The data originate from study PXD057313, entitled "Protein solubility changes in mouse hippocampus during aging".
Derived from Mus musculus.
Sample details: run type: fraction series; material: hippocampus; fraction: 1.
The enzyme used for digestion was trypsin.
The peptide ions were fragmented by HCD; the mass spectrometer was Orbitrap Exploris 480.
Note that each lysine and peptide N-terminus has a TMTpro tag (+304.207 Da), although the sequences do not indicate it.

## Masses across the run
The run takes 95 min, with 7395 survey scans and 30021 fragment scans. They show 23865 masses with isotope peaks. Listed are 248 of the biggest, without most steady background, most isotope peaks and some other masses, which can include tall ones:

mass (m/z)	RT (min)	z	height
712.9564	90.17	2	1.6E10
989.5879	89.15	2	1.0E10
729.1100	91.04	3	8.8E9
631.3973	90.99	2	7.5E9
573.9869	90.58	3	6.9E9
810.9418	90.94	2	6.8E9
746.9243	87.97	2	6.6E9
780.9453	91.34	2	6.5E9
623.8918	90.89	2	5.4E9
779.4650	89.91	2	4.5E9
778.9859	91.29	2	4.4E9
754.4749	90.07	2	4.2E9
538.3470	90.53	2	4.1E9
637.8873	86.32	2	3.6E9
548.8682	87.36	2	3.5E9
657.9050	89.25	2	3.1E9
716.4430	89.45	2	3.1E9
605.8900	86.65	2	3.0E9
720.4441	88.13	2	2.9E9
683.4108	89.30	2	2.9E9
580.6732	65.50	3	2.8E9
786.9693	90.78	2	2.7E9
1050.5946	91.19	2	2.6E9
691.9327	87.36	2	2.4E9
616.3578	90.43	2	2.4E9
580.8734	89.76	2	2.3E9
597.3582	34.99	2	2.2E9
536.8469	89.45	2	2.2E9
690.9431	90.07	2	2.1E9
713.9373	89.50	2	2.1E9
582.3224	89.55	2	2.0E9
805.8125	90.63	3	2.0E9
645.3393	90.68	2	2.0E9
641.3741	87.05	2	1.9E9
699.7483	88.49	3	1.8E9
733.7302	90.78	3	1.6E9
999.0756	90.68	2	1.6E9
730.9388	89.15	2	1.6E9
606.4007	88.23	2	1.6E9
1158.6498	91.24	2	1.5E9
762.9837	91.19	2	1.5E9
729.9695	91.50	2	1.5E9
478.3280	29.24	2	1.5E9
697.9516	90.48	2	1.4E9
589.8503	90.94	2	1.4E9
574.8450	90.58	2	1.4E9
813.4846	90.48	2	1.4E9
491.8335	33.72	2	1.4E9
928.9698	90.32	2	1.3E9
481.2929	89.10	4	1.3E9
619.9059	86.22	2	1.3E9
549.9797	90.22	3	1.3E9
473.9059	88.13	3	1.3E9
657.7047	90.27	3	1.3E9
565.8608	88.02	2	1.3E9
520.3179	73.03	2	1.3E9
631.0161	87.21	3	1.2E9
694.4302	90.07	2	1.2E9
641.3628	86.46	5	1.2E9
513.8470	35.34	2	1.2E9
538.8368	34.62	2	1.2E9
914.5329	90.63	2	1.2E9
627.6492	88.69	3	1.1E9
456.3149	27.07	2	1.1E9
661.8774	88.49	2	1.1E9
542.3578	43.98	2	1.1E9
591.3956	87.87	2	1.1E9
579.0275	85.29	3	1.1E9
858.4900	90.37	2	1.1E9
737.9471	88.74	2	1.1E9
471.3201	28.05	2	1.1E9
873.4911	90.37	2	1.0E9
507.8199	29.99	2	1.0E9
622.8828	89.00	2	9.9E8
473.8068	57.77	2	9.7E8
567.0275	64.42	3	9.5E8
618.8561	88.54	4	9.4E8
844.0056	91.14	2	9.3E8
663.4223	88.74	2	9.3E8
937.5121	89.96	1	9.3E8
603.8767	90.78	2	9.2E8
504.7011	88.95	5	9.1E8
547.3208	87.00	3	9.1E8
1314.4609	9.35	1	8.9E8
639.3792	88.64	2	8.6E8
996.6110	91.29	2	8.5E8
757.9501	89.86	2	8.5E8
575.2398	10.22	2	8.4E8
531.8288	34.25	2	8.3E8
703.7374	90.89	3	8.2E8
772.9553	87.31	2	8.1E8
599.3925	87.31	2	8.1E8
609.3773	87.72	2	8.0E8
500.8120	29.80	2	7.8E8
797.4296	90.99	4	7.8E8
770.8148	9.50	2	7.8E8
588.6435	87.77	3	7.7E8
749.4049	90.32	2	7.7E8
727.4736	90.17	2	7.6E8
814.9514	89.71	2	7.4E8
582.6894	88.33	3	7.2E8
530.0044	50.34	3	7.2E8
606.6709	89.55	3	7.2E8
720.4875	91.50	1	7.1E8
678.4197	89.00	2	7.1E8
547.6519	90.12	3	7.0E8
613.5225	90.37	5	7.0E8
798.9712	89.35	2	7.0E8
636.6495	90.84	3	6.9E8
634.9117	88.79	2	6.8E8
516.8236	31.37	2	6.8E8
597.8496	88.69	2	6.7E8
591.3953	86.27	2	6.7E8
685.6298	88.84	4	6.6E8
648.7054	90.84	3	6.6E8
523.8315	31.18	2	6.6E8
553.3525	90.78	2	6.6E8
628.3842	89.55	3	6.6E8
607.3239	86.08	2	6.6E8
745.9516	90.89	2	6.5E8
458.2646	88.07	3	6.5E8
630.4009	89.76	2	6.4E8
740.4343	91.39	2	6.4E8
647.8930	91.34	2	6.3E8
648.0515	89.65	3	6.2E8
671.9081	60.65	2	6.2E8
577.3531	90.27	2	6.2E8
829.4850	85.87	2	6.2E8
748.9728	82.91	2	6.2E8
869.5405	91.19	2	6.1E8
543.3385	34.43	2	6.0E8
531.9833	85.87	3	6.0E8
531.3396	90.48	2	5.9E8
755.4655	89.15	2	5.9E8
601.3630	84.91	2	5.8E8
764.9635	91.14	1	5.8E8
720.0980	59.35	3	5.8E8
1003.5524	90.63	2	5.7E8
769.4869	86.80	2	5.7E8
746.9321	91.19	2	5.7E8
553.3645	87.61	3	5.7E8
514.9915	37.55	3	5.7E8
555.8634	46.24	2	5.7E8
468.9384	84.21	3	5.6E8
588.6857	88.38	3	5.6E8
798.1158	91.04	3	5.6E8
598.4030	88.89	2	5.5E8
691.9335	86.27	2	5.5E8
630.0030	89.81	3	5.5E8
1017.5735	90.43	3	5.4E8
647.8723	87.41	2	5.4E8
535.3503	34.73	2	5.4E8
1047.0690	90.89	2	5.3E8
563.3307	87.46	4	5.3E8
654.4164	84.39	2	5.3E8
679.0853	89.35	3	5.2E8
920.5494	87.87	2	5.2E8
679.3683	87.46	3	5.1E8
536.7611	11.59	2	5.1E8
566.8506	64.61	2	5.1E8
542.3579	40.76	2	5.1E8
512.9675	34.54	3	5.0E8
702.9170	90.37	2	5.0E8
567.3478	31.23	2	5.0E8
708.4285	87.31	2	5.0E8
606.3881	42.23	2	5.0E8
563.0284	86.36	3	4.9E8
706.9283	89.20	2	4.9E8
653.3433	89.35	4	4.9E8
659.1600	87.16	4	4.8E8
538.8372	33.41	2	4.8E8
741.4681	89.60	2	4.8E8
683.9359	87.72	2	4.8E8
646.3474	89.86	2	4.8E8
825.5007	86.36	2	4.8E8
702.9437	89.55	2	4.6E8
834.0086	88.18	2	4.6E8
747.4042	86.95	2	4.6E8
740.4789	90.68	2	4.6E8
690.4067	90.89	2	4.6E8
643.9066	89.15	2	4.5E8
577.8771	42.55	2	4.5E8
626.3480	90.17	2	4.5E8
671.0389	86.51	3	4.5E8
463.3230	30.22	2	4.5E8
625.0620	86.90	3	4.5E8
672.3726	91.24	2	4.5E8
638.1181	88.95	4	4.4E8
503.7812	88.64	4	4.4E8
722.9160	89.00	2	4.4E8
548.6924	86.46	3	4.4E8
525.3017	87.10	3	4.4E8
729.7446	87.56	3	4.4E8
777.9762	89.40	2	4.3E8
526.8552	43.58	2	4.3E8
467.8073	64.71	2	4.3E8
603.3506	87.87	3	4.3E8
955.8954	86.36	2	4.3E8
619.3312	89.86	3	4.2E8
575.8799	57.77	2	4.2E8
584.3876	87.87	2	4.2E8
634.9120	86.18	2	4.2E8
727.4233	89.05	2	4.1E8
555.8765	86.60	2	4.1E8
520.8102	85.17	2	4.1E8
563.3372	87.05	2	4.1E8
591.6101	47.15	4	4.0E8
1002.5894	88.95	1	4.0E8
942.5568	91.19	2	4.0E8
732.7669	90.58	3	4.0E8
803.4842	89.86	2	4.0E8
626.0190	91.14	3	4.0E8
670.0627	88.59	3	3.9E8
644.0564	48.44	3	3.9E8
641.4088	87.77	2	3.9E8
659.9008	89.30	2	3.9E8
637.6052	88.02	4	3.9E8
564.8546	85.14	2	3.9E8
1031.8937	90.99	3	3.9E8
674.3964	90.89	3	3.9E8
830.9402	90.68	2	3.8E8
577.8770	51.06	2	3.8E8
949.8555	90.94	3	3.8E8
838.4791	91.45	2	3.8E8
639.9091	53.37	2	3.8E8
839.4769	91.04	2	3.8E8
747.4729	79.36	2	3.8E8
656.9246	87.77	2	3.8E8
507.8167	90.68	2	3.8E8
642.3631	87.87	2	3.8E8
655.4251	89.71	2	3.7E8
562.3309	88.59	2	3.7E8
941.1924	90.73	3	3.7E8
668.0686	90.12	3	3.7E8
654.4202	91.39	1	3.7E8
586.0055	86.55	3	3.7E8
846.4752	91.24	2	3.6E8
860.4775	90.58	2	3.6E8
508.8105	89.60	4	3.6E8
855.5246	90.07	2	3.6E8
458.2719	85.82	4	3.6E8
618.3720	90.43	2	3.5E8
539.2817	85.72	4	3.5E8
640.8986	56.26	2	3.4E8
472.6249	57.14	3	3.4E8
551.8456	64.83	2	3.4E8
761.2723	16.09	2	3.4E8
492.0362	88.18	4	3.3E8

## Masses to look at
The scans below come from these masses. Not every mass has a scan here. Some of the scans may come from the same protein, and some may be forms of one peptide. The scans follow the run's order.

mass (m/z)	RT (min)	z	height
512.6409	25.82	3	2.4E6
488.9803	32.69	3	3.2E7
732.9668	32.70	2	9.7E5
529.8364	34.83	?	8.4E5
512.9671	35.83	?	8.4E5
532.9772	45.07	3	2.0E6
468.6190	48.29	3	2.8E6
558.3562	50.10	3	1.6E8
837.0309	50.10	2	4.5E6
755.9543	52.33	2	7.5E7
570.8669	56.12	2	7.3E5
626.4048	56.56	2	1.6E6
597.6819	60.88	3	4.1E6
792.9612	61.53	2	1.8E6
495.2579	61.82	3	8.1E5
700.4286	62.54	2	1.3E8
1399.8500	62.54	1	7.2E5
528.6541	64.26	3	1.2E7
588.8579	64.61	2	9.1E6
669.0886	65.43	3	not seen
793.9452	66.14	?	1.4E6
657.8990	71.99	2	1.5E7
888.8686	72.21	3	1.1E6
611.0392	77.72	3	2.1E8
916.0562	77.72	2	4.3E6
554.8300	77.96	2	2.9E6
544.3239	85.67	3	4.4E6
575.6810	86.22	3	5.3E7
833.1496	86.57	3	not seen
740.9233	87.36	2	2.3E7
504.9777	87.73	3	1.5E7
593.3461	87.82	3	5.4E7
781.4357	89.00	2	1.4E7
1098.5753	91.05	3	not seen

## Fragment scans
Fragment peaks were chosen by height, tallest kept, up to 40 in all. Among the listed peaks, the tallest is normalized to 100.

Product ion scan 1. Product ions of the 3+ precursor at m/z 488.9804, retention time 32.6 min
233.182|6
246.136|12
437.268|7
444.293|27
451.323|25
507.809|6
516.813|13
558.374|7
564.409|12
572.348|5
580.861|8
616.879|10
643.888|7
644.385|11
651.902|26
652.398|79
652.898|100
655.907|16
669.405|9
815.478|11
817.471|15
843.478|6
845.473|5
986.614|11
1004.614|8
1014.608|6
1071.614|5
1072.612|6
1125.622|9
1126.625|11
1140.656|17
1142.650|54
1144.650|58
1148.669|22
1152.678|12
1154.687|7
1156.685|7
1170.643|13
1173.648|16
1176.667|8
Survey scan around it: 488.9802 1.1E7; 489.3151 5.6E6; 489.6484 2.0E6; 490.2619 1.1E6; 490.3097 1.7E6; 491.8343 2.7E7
Likeliest peptide: RPQNTLK
Reliability: 0.90
Labelled peaks:
451.323 → y1
507.809 → b6++
558.374 → b2
564.409 → y2
669.405 → b3-NH3
986.614 → a6
1004.614 → y6
1014.608 → b6

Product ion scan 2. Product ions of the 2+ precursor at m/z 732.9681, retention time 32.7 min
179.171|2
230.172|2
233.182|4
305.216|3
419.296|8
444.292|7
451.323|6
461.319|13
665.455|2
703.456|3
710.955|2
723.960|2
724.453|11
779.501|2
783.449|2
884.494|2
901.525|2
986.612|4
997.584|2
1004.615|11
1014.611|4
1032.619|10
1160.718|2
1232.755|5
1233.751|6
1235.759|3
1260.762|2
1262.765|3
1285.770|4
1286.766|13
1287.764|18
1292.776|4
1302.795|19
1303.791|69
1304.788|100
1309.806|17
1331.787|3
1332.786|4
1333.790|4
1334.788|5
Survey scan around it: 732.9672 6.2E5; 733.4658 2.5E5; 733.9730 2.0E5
Same neutral mass as scan 1, in a different charge state and at about the same time. The peaks in common include scan 1's b6, y1 and y6.
Likeliest peptide: RPQNTLK
Reliability: 0.99
Labelled peaks:
305.216 → tag ion
451.323 → y1
461.319 → b1
665.455 → y3
723.960 → precursor-H2O++
724.453 → precursor-NH3++
779.501 → y4
783.449 → b4-NH3
884.494 → b5-NH3
901.525 → b5
986.612 → y6-H2O
997.584 → b6-NH3
1004.615 → y6
1014.611 → b6

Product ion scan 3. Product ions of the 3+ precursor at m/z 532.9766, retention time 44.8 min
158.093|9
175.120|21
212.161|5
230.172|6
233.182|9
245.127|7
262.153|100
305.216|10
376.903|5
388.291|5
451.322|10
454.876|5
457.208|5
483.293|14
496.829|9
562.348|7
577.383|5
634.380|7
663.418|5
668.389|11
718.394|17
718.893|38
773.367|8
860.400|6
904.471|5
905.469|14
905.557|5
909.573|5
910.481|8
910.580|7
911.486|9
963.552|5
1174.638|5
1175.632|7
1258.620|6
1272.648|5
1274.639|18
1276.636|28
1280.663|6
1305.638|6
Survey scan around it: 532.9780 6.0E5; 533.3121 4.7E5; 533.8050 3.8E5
Likeliest peptide: KSPAMPDSR
Reliability: 0.99
Labelled peaks:
158.093 → y1-NH3
175.120 → y1
245.127 → y2-NH3
262.153 → y2
305.216 → tag ion
457.208 → y4-NH3
496.829 → b4++
562.348 → b5++
668.389 → b7++
773.367 → y7
860.400 → y8

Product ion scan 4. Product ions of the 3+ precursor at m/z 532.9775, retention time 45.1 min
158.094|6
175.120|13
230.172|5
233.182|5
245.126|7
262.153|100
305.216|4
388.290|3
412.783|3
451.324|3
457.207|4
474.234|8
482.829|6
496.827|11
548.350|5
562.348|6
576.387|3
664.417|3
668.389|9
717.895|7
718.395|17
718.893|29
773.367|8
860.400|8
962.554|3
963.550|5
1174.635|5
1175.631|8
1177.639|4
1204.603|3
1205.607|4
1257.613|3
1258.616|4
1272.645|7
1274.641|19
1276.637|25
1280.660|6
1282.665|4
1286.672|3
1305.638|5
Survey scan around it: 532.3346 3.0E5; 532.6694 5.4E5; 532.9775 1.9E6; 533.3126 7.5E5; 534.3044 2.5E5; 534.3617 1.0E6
Same precursor as scan 3 and at about the same time. Shared peaks include scan 3's b4++, b5++, b7++, y1, y2, y7 and y8.
Likeliest peptide: KSPAMPDSR
Reliability: 0.99
Labelled peaks:
158.094 → y1-NH3
175.120 → y1
245.126 → y2-NH3
262.153 → y2
305.216 → tag ion
412.783 → b2++
457.207 → y4-NH3
474.234 → y4
496.827 → b4++
562.348 → b5++
668.389 → b7++
773.367 → y7
860.400 → y8

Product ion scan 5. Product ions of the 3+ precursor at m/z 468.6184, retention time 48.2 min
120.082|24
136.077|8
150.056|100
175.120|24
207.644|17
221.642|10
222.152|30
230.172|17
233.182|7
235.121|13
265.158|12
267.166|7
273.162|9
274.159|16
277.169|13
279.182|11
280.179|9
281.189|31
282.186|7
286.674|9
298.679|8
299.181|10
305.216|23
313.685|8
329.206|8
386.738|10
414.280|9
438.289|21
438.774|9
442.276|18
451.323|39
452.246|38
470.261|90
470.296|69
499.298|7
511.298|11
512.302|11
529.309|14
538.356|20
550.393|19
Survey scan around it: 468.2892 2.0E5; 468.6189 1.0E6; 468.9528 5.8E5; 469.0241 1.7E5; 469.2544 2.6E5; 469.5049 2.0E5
Likeliest peptide: HSPPMVK
Reliability: 0.95
Labelled peaks:
221.642 → b1++
265.158 → b2++
305.216 → tag ion
313.685 → b3++
414.280 → a1
442.276 → b1
451.323 → y1
511.298 → b2-H2O
529.309 → b2
550.393 → y2

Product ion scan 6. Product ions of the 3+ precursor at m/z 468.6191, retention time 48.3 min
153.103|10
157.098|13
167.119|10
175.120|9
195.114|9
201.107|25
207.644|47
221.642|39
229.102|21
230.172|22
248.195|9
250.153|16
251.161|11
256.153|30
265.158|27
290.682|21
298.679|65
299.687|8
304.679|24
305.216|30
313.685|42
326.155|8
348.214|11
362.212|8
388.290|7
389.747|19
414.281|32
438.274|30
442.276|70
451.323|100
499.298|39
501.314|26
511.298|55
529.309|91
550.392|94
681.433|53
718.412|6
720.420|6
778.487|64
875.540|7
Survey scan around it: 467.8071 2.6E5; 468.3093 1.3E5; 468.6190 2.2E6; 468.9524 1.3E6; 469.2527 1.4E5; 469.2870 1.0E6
Same precursor as scan 5 and at about the same time. The peaks in common include that scan's b1, b1++, b2, b2++, b3++, y1 and y2.
Likeliest peptide: HSPPMVK
Reliability: 0.99
Labelled peaks:
167.119 → PP-CO internal
195.114 → PP internal
201.107 → PM-CO internal
221.642 → b1++
229.102 → PM internal
256.153 → b2-H2O++
265.158 → b2++
304.679 → b3-H2O++
305.216 → tag ion
313.685 → b3++
326.155 → PPM internal
362.212 → b4++
389.747 → y4++
414.281 → a1
438.274 → y5++
442.276 → b1
451.323 → y1
501.314 → a2
511.298 → b2-H2O
529.309 → b2
550.392 → y2
681.433 → y3
778.487 → y4
875.540 → y5

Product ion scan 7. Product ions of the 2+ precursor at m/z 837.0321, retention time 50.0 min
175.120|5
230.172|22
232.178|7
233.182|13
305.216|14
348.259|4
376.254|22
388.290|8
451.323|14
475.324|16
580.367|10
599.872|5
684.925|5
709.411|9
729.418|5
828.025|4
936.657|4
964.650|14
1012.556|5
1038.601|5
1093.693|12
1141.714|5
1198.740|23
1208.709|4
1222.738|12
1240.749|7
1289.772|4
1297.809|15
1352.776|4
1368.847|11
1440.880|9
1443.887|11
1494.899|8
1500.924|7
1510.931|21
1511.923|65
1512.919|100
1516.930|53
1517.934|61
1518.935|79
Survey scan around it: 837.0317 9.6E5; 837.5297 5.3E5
Likeliest peptide: AVGKEEK
Reliability: 0.99
Labelled peaks:
305.216 → tag ion
348.259 → a1
376.254 → b1
451.323 → y1
475.324 → b2
580.367 → y2
599.872 → y5++
709.411 → y3
828.025 → precursor-H2O++
936.657 → a4
964.650 → b4
1093.693 → b5
1141.714 → y4
1198.740 → y5
1222.738 → b6
1297.809 → y6

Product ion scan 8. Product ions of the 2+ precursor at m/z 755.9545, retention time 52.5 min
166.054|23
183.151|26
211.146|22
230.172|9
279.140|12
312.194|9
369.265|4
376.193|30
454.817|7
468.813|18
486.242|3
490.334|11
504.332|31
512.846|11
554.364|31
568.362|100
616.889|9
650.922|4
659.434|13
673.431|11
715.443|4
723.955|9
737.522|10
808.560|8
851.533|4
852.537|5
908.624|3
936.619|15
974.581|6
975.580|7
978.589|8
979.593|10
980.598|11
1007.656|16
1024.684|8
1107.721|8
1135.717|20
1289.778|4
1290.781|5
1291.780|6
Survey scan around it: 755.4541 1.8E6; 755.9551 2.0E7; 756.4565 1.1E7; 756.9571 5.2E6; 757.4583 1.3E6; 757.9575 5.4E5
Likeliest peptide: KAQAQPIM[Oxidation]
Reliability: 0.99
Labelled peaks:
166.054 → y1
183.151 → PI-CO internal
211.146 → PI internal
279.140 → y2
312.194 → y3-CH4SO
376.193 → y3
486.242 → y4-H2O
504.332 → b4++
568.362 → b5++
616.889 → b6++
673.431 → b7++
723.955 → precursor-CH4SO++
737.522 → b1
808.560 → b2
908.624 → a3
936.619 → b3
1007.656 → b4
1107.721 → a5
1135.717 → b5

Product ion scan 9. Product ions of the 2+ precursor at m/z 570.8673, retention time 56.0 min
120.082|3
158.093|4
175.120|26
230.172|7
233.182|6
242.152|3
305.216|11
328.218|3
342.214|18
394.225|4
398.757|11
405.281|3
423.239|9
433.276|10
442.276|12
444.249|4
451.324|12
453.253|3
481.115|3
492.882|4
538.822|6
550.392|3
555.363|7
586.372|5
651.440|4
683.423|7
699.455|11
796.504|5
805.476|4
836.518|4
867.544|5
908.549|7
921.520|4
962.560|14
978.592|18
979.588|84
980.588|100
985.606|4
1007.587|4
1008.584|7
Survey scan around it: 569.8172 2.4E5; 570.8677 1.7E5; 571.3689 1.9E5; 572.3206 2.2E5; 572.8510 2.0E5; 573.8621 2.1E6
Likeliest peptide: HLQLAVR
Reliability: 0.99
Labelled peaks:
158.093 → y1-NH3
175.120 → y1
305.216 → tag ion
398.757 → b4++
442.276 → b1
555.363 → b2
586.372 → y5
683.423 → b3
699.455 → y6
796.504 → b4
867.544 → b5

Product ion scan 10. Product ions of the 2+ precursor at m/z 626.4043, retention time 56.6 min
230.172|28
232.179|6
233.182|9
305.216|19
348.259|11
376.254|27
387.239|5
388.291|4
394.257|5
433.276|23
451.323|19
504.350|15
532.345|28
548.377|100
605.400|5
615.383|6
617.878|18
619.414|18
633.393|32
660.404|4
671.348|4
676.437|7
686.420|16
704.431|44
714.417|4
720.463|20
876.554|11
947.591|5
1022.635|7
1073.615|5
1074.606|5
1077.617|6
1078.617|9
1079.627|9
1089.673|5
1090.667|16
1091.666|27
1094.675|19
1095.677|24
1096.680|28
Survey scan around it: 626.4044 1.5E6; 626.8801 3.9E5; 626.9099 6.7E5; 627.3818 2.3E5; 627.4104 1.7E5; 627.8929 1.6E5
Likeliest peptide: AGVTAPK
Reliability: 0.99
Labelled peaks:
305.216 → tag ion
348.259 → a1
376.254 → b1
433.276 → b2
451.323 → y1
504.350 → a3
532.345 → b3
548.377 → y2
605.400 → a4
615.383 → b4-H2O
619.414 → y3
633.393 → b4
676.437 → a5
686.420 → b5-H2O
704.431 → b5
720.463 → y4
876.554 → y6

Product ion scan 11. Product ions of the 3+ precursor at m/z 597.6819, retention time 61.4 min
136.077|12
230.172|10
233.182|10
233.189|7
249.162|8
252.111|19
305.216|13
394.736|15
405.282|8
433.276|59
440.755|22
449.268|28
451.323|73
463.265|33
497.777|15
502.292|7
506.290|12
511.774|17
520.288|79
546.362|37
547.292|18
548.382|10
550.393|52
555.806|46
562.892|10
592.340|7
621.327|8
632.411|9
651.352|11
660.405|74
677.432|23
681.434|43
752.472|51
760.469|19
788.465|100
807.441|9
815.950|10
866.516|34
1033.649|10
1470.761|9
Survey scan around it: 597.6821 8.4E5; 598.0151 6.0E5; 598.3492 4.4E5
Likeliest peptide: QLNQHNAMVK
Reliability: 0.99
Labelled peaks:
252.111 → HN internal
305.216 → tag ion
405.282 → a1
433.276 → b1
451.323 → y1
463.265 → b5++
502.292 → y6++
511.774 → b6-NH3++
520.288 → b6++
546.362 → b2
547.292 → b7-NH3++
550.393 → y2
555.806 → b7++
621.327 → b8++
632.411 → a3
660.405 → b3
681.434 → y3
752.472 → y4
760.469 → a4
788.465 → b4
866.516 → y5

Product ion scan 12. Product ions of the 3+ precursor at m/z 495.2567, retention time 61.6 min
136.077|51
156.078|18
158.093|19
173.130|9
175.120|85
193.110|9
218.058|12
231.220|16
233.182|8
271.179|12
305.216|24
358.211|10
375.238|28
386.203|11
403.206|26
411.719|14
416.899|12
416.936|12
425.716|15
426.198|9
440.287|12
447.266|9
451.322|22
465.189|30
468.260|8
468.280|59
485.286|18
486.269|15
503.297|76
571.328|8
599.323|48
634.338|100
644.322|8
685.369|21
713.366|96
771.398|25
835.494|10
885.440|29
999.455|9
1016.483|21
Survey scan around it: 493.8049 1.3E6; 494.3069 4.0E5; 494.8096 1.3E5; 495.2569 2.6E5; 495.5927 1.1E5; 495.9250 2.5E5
Likeliest peptide: YMNHMQSLR
Reliability: 0.99
Labelled peaks:
136.077 → immonium Y
158.093 → y1-NH3
175.120 → y1
271.179 → y2-NH3
305.216 → tag ion
358.211 → y3-NH3
375.238 → y3
386.203 → y6++
425.716 → b4++
440.287 → a1
468.280 → b1
485.286 → y4-H2O
486.269 → y4-NH3
503.297 → y4
571.328 → a2
599.323 → b2
634.338 → y5
685.369 → a3
713.366 → b3
771.398 → y6
885.440 → y7
999.455 → y8-NH3
1016.483 → y8

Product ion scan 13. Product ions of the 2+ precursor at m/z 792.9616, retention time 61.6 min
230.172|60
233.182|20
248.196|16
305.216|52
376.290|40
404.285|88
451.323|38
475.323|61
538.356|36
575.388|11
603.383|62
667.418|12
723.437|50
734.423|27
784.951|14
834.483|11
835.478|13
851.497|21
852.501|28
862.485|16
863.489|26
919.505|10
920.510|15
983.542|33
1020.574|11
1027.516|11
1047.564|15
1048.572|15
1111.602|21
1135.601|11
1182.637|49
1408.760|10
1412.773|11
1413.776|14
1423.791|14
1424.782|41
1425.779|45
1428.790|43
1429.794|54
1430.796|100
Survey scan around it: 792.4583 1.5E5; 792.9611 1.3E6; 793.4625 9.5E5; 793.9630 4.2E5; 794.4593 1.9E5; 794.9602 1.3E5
Likeliest peptide: VAQMQGQSK
Reliability: 0.99
Labelled peaks:
305.216 → tag ion
376.290 → a1
404.285 → b1
451.323 → y1
475.323 → b2
538.356 → y2
575.388 → a3
603.383 → b3
723.437 → y4
734.423 → b4
834.483 → a5
851.497 → y5
862.485 → b5
919.505 → b6
1047.564 → b7
1048.572 → b7 iso1

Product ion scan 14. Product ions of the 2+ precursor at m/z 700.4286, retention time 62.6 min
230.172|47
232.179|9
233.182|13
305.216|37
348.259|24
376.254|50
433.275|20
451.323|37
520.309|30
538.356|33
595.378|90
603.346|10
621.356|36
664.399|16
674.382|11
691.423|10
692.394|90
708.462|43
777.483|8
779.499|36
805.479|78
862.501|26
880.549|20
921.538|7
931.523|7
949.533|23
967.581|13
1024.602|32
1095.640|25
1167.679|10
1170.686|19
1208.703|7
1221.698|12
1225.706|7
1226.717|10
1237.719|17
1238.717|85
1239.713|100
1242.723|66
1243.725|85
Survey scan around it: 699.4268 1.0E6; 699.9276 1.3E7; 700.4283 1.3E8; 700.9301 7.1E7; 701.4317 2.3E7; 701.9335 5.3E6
Likeliest peptide: AGSTALGSK
Reliability: 0.99
Labelled peaks:
305.216 → tag ion
348.259 → a1
376.254 → b1
433.275 → b2
451.323 → y1
520.309 → b3
538.356 → y2
595.378 → y3
603.346 → b4-H2O
621.356 → b4
664.399 → a5
674.382 → b5-H2O
691.423 → precursor-H2O++
692.394 → b5
708.462 → y4
777.483 → a6
779.499 → y5
805.479 → b6
862.501 → b7
880.549 → y6
921.538 → a8
931.523 → b8-H2O
949.533 → b8
967.581 → y7
1024.602 → y8

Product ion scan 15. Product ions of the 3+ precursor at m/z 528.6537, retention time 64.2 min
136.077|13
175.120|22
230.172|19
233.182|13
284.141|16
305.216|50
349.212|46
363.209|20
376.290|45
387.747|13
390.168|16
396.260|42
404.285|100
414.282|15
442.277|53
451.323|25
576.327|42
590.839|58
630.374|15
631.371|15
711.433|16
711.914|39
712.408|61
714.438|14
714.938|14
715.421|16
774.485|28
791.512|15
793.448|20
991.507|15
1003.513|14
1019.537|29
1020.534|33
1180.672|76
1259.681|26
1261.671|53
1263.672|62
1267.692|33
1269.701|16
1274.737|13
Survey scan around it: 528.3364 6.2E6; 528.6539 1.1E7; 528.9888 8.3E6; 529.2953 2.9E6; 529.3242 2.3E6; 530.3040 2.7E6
Likeliest peptide: VPYEPSRK
Reliability: 0.80
Labelled peaks:
136.077 → immonium Y
305.216 → tag ion
376.290 → a1
387.747 → y4-NH3++
390.168 → PYE internal
396.260 → y4++
404.285 → b1
451.323 → y1
590.839 → y7++
774.485 → y4-NH3
791.512 → y4
793.448 → b4
1180.672 → y7

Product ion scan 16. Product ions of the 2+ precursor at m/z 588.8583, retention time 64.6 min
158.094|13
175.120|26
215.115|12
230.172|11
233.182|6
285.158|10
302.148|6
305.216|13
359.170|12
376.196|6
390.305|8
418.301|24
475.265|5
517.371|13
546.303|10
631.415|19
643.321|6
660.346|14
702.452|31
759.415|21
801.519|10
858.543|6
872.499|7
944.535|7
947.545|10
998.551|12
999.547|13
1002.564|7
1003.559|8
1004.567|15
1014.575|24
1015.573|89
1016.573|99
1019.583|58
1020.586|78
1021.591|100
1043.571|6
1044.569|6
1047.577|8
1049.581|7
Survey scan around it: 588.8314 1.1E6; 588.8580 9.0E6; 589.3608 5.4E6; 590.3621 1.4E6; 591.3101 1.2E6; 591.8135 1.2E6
Likeliest peptide: LVNAVGSGR
Reliability: 0.99
Labelled peaks:
158.094 → y1-NH3
175.120 → y1
215.115 → y2-NH3
285.158 → VNA internal
302.148 → y3-NH3
305.216 → tag ion
359.170 → y4-NH3
376.196 → y4
390.305 → a1
418.301 → b1
475.265 → y5
517.371 → b2
546.303 → y6
631.415 → b3
643.321 → y7-NH3
660.346 → y7
702.452 → b4
759.415 → y8
801.519 → b5
858.543 → b6

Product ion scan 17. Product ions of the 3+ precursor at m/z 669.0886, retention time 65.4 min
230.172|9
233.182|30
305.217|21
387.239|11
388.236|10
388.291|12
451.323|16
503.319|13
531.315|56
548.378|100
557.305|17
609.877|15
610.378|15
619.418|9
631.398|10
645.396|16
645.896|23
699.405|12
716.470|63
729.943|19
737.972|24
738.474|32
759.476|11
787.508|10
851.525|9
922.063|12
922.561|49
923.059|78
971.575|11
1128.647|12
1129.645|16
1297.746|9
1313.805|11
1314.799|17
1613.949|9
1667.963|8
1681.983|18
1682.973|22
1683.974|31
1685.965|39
Likeliest peptide: PEPAKSAPAPK
Reliability: 0.99
Labelled peaks:
305.217 → tag ion
451.323 → y1
503.319 → a2
531.315 → b2
548.378 → y2
609.877 → b6++
610.378 → b6++ iso1
619.418 → y3
645.396 → b7++
645.896 → b7++ iso1
699.405 → b4
716.470 → y4
737.972 → y9++
738.474 → y9++ iso1
759.476 → PAKSA internal
787.508 → y5

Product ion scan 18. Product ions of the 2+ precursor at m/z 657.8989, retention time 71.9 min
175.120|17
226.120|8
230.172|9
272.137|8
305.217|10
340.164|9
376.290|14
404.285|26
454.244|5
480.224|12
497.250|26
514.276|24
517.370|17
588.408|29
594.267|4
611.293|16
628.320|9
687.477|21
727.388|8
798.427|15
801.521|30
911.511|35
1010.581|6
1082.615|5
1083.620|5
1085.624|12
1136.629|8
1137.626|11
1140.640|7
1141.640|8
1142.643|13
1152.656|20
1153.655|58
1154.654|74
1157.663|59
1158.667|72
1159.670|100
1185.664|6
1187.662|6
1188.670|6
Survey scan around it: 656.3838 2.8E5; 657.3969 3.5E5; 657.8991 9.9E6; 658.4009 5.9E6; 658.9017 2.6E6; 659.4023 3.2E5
Likeliest peptide: VLAVNPQNR
Reliability: 0.99
Labelled peaks:
175.120 → y1
272.137 → y2-NH3
305.217 → tag ion
340.164 → NPQ internal
376.290 → a1
404.285 → b1
497.250 → y4-NH3
514.276 → y4
517.370 → b2
588.408 → b3
611.293 → y5-NH3
628.320 → y5
687.477 → b4
727.388 → y6
798.427 → y7
801.521 → b5
911.511 → y8

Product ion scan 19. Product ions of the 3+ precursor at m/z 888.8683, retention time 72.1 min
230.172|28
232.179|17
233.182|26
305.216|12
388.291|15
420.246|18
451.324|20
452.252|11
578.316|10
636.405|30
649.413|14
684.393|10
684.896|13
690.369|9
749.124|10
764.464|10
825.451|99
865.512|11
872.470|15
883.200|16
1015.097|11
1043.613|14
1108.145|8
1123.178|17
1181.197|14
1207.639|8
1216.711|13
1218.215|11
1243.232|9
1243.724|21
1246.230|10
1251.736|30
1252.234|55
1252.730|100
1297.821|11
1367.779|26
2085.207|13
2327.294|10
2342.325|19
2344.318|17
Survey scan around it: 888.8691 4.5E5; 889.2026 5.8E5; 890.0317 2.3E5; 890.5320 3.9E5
Likeliest peptide: DGTLKEDKTQGQK
Reliability: 0.99
Labelled peaks:
305.216 → tag ion
420.246 → b1
451.324 → y1
578.316 → b3
636.405 → y3
649.413 → y6++
684.393 → b7++
684.896 → b7++ iso1
749.124 → y12+++
764.464 → y4
865.512 → y5
883.200 → precursor-NH3+++
1015.097 → b10++
1043.613 → b11++
1123.178 → y12++
1297.821 → y6
1367.779 → b7

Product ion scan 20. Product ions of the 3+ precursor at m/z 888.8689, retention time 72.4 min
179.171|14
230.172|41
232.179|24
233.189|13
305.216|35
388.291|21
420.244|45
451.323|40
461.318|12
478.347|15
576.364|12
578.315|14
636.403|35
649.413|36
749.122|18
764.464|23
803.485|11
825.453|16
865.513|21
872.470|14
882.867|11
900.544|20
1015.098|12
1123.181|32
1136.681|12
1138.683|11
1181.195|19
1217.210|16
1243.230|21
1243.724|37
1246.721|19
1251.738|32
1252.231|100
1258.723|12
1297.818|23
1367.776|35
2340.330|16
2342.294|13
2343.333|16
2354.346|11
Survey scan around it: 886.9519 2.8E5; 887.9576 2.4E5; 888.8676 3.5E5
Same precursor as scan 19 and at about the same time. Shared peaks include that scan's y1, y3, y4, y5, y6, y6++, y12++ and y12+++.
Likeliest peptide: DGTLKEDKTQGQK
Reliability: 0.99
Labelled peaks:
305.216 → tag ion
420.244 → b1
451.323 → y1
578.315 → b3
636.403 → y3
649.413 → y6++
749.122 → y12+++
764.464 → y4
865.513 → y5
882.867 → precursor-H2O+++
900.544 → b8++
1015.098 → b10++
1123.181 → y12++
1297.818 → y6
1367.776 → b7

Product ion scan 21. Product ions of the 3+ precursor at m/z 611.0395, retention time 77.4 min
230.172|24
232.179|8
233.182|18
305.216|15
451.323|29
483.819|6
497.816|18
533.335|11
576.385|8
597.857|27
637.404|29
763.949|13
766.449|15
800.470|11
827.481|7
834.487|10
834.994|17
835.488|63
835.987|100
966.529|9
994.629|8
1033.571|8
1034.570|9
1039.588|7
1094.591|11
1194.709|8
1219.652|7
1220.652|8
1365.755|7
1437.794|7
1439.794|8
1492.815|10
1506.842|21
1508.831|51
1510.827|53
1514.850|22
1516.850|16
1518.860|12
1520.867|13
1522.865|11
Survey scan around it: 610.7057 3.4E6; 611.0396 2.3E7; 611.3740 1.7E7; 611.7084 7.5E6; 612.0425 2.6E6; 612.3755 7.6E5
Likeliest peptide: KQEAEWK
Reliability: 0.99
Labelled peaks:
305.216 → tag ion
451.323 → y1
497.816 → b3++
533.335 → b4++
597.857 → b5++
637.404 → y2
766.449 → y3
966.529 → y5
994.629 → b3
1094.591 → y6
1194.709 → b5

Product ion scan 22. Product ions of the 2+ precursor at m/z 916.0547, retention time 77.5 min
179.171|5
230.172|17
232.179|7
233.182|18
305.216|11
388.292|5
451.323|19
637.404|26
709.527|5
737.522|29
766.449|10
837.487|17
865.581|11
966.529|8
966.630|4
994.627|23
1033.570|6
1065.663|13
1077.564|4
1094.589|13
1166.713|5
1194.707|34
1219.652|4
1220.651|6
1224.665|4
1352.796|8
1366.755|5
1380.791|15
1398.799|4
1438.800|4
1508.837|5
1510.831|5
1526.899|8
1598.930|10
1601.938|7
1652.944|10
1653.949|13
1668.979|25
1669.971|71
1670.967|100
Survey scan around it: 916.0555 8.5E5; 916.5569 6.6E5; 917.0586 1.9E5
The same neutral mass as scan 21, in a different charge state and at about the same time. Recurring here: scan 21's b3, b5, y1, y2, y3, y5 and y6.
Likeliest peptide: KQEAEWK
Reliability: 0.99
Labelled peaks:
305.216 → tag ion
451.323 → y1
637.404 → y2
709.527 → a1
737.522 → b1
766.449 → y3
837.487 → y4
865.581 → b2
966.529 → y5
966.630 → a3
994.627 → b3
1065.663 → b4
1077.564 → y6-NH3
1094.589 → y6
1166.713 → a5
1194.707 → b5
1352.796 → a6
1380.791 → b6

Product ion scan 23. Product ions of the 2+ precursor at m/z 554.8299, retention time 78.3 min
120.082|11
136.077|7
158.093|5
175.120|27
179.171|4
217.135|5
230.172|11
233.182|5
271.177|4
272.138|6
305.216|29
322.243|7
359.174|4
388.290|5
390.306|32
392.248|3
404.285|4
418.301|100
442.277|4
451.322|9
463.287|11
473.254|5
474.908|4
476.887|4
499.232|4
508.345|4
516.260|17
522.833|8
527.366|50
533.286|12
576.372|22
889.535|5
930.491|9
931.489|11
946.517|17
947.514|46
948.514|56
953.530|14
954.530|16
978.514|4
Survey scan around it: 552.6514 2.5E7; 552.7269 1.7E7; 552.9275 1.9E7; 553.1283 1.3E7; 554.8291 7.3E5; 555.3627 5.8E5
Likeliest peptide: SALPFNR
Reliability: 0.95
Labelled peaks:
120.082 → immonium F
158.093 → y1-NH3
175.120 → y1
272.138 → y2-NH3
305.216 → tag ion
392.248 → b1
463.287 → b2
516.260 → y4-NH3
533.286 → y4
576.372 → b3

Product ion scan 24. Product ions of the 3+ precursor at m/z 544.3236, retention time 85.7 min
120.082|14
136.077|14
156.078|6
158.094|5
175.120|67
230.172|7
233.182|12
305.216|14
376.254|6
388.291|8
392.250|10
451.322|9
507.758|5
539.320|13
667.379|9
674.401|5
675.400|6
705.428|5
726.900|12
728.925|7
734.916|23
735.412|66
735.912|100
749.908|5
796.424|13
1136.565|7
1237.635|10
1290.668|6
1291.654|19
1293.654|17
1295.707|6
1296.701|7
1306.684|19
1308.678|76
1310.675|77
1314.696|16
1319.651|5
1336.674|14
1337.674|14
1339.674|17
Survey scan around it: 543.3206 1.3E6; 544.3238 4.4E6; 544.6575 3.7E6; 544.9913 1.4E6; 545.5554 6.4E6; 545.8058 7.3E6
Likeliest peptide: SFQELKDR
Reliability: 0.99
Labelled peaks:
120.082 → immonium F
158.094 → y1-NH3
175.120 → y1
305.216 → tag ion
392.250 → b1
539.320 → b2
667.379 → b3
705.428 → y3-NH3
728.925 → b7++
796.424 → b4

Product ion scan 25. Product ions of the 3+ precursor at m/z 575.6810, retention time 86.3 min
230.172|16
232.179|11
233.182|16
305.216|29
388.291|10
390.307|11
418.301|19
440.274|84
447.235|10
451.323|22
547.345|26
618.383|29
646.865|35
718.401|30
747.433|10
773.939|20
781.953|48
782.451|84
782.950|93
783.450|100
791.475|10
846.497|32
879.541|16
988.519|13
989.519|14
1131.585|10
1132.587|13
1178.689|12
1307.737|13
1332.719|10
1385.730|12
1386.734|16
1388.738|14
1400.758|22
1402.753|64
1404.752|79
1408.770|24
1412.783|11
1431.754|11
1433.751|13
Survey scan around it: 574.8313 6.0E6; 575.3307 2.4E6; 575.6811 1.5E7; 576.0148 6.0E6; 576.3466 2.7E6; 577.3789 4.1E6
Likeliest peptide: LEALDANSRK
Reliability: 0.99
Labelled peaks:
305.216 → tag ion
390.307 → a1
418.301 → b1
440.274 → y5++
451.323 → y1
547.345 → b2
618.383 → b3
791.475 → y4-NH3
846.497 → b5
879.541 → y5
1178.689 → y8
1307.737 → y9

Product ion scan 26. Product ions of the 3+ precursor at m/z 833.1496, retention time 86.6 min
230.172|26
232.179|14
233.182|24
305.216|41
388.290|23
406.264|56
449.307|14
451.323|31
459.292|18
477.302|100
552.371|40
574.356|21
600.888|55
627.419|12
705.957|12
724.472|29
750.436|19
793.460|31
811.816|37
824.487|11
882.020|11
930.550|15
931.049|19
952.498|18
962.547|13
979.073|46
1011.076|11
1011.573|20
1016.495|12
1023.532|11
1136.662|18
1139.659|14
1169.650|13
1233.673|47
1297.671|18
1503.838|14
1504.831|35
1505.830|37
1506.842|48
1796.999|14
Likeliest peptide: TAPPPKPLASDM[Oxidation]DTK
Reliability: 0.99
Labelled peaks:
305.216 → tag ion
406.264 → b1
449.307 → a2
451.323 → y1
459.292 → b2-H2O
477.302 → b2
552.371 → y2
574.356 → b3
600.888 → b6++
627.419 → PPK internal
705.957 → b8++
724.472 → PPPK internal
750.436 → y4-CH4SO
811.816 → precursor-CH4SO+++
930.550 → y12-CH4SO++
931.049 → y12-CH4SO++ iso1
952.498 → y6-CH4SO
962.547 → y12++
979.073 → y13-CH4SO++
1011.076 → y13++
1011.573 → y13++ iso1
1016.495 → y6
1023.532 → y7-CH4SO
1233.673 → y9-CH4SO
1297.671 → y9

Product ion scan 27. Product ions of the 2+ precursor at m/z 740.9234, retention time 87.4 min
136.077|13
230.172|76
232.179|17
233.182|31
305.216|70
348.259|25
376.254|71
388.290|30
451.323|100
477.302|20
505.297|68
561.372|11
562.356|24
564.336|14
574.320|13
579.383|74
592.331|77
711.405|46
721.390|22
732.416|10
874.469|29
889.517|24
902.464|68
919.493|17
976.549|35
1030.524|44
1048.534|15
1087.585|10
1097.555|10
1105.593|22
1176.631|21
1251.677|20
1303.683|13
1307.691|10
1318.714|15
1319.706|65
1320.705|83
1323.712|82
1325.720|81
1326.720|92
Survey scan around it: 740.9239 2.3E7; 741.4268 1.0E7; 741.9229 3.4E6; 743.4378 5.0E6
Likeliest peptide: AESFYQK
Reliability: 0.99
Labelled peaks:
136.077 → immonium Y
305.216 → tag ion
348.259 → a1
376.254 → b1
451.323 → y1
477.302 → a2
505.297 → b2
561.372 → y2-H2O
562.356 → y2-NH3
564.336 → a3
574.320 → b3-H2O
579.383 → y2
592.331 → b3
721.390 → b4-H2O
732.416 → precursor-NH3++
874.469 → a5
889.517 → y4
902.464 → b5
976.549 → y5
1030.524 → b6
1087.585 → y6-H2O
1105.593 → y6

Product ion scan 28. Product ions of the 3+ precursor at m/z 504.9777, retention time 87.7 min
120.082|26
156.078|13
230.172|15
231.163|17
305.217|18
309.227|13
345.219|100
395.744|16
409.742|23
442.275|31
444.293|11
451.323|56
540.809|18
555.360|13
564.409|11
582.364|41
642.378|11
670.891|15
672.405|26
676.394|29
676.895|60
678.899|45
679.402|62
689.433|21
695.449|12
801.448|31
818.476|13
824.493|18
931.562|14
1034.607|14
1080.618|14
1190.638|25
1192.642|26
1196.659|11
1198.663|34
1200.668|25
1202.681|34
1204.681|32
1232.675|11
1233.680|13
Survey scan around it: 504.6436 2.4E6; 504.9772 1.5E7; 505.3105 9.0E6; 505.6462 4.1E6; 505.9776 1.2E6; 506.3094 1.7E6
Likeliest peptide: RLDELMK
Reliability: 0.80
Also possible: RIDEIMK [0.15]
I/L variants: identical fragment masses.
Labelled peaks, assuming the first:
231.163 → b1++
305.217 → tag ion
345.219 → b3++
409.742 → b4++
451.323 → y1
582.364 → y2
672.405 → b3-NH3
689.433 → b3
695.449 → y3
801.448 → b4-NH3
818.476 → b4
824.493 → y4
931.562 → b5

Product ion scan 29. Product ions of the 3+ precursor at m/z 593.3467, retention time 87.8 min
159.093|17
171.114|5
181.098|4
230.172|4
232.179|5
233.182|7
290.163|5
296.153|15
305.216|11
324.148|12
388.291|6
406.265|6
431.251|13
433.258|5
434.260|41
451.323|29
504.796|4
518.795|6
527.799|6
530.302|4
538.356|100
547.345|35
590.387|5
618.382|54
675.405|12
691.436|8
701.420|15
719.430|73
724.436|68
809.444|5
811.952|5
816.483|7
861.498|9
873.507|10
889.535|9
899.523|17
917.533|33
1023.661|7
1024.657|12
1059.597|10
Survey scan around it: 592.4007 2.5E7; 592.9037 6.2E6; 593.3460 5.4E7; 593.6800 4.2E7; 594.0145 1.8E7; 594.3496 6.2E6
Likeliest peptide: EIATPTHWSK
Reliability: 0.99
Labelled peaks:
159.093 → immonium W
296.153 → HW-CO internal
305.216 → tag ion
324.148 → HW internal
406.265 → a1
431.251 → y4++
434.260 → b1
451.323 → y1
518.795 → b7-H2O++
527.799 → b7++
530.302 → y6++
538.356 → y2
547.345 → b2
590.387 → a3
618.382 → b3
691.436 → a4
701.420 → b4-H2O
719.430 → b4
724.436 → y3
816.483 → b5
861.498 → y4
889.535 → a6
899.523 → b6-H2O
917.533 → b6
1059.597 → y6

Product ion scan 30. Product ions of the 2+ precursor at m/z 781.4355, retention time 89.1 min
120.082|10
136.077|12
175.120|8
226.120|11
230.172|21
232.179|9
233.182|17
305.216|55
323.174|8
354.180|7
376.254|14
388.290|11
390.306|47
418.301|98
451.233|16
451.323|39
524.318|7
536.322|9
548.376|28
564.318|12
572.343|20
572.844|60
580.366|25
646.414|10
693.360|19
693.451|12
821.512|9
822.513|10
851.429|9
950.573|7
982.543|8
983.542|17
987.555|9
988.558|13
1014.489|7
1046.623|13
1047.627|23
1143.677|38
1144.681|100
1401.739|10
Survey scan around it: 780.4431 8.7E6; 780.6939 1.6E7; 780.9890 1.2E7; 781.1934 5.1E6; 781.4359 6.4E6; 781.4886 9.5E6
Likeliest peptide: SWDTGYPK
Reliability: 0.90
Labelled peaks:
136.077 → immonium Y
305.216 → tag ion
451.323 → y1
548.376 → y2
693.360 → b3
851.429 → b5
1014.489 → b6
Probably mixed in: LPPQQIEK/2 at m/z 780.99, with y2 580.366, y3 693.451, y4 821.512, y6 1046.623, y7 1143.677

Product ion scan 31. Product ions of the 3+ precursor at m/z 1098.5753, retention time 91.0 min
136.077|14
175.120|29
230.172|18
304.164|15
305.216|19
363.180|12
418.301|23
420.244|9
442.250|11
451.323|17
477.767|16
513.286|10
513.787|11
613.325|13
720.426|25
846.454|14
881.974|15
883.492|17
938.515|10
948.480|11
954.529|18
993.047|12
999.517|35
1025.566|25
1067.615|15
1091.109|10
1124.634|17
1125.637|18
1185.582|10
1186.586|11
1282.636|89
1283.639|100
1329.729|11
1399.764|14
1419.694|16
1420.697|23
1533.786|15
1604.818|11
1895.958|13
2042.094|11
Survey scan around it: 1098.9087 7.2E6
Likeliest peptide: LSSQYAAVFGAPGHALHPGEPALGEVEER
Reliability: 0.90
Labelled peaks:
136.077 → immonium Y
175.120 → y1
304.164 → y2
305.216 → tag ion
363.180 → APGH internal
418.301 → b1
613.325 → PGHALH internal
720.426 → b4
883.492 → b5
954.529 → b6
999.517 → y9
1025.566 → b7
1124.634 → b8
1125.637 → b8 iso1
1185.582 → y11
1186.586 → y11 iso1
1282.636 → y12
1283.639 → y12 iso1
1399.764 → b11
1419.694 → y13
1420.697 → y13 iso1

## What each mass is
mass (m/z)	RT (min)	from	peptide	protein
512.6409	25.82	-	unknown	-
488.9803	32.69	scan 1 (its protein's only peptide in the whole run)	RPQNTLK	Dgkz (rests on one peptide)
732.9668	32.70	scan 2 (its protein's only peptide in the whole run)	RPQNTLK	Dgkz (rests on one peptide)
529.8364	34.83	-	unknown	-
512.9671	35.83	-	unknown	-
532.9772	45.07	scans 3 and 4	KSPAMPDSR	Rimbp2
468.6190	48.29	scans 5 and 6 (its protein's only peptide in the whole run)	HSPPMVK	Prpsap1 (rests on one peptide)
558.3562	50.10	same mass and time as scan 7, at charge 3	AVGKEEK	Map1a
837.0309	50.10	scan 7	AVGKEEK	Map1a
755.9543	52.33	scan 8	KAQAQPIM[Oxidation]	Atp5pb
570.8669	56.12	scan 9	HLQLAVR	H2ac21
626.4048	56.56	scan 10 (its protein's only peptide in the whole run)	AGVTAPK	Ankle2 (rests on one peptide)
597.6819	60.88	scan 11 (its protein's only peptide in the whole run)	QLNQHNAMVK	Mdga1 (rests on one peptide)
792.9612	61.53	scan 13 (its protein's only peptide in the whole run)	VAQMQGQSK	Cyp7b1 (rests on one peptide)
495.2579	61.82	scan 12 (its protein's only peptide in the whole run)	YMNHMQSLR	Arih1 (rests on one peptide)
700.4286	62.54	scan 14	AGSTALGSK	Map1a
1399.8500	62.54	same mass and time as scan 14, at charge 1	AGSTALGSK	Map1a
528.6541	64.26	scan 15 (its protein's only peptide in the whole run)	VPYEPSRK (uncertain)	Rab11fip2, if the peptide is right (rests on one peptide)
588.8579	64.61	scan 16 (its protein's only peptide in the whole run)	LVNAVGSGR	Scg2 (rests on one peptide)
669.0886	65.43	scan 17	PEPAKSAPAPK	H2bc4 (or a close relative)
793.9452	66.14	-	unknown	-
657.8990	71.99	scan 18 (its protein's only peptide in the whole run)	VLAVNPQNR	Fkbp5 (rests on one peptide)
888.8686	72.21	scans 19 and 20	DGTLKEDKTQGQK	Map1a
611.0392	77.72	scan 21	KQEAEWK	Clta
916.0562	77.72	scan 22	KQEAEWK	Clta
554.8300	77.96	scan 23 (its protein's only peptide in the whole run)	SALPFNR	Lmo7 (rests on one peptide)
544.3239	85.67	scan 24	SFQELKDR	Olfm2
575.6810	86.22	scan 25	LEALDANSRK	Clta
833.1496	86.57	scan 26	TAPPPKPLASDM[Oxidation]DTK	Rimbp2
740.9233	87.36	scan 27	AESFYQK	Map1a
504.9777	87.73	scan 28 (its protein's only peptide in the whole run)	RLDELMK (I or L uncertain)	Ccdc136 (or a close relative) (rests on one peptide)
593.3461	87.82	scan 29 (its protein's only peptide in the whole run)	EIATPTHWSK	Ccar1 (rests on one peptide)
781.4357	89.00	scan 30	SWDTGYPK	Olfm2
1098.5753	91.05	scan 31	LSSQYAAVFGAPGHALHPGEPALGEVEER	Map1a

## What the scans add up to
- Scans 3, 4 and 26: 2 peptides of RIMS-binding protein 2 (Rimbp2, A0A571BDA2). These scans cover residues 609-623 and 997-1005 of its 1291 residues.
- Scans 7, 14, 19, 20, 27 and 31: 5 peptides of Microtubule-associated protein 1A (Map1a, Q9QYR6). These scans cover residues 676-682, 936-942, 950-978, 1548-1560 and 2649-2657 of its 2776 residues.
- Scans 21, 22 and 25: 2 peptides of Clathrin light chain A (Clta, O08585). These scans cover residues 120-135 of its 235 residues.
- Scans 24 and 30: 2 peptides of Noelin-2 (Olfm2, Q8BM13). These scans cover residues 112-119 and 354-361 of its 448 residues.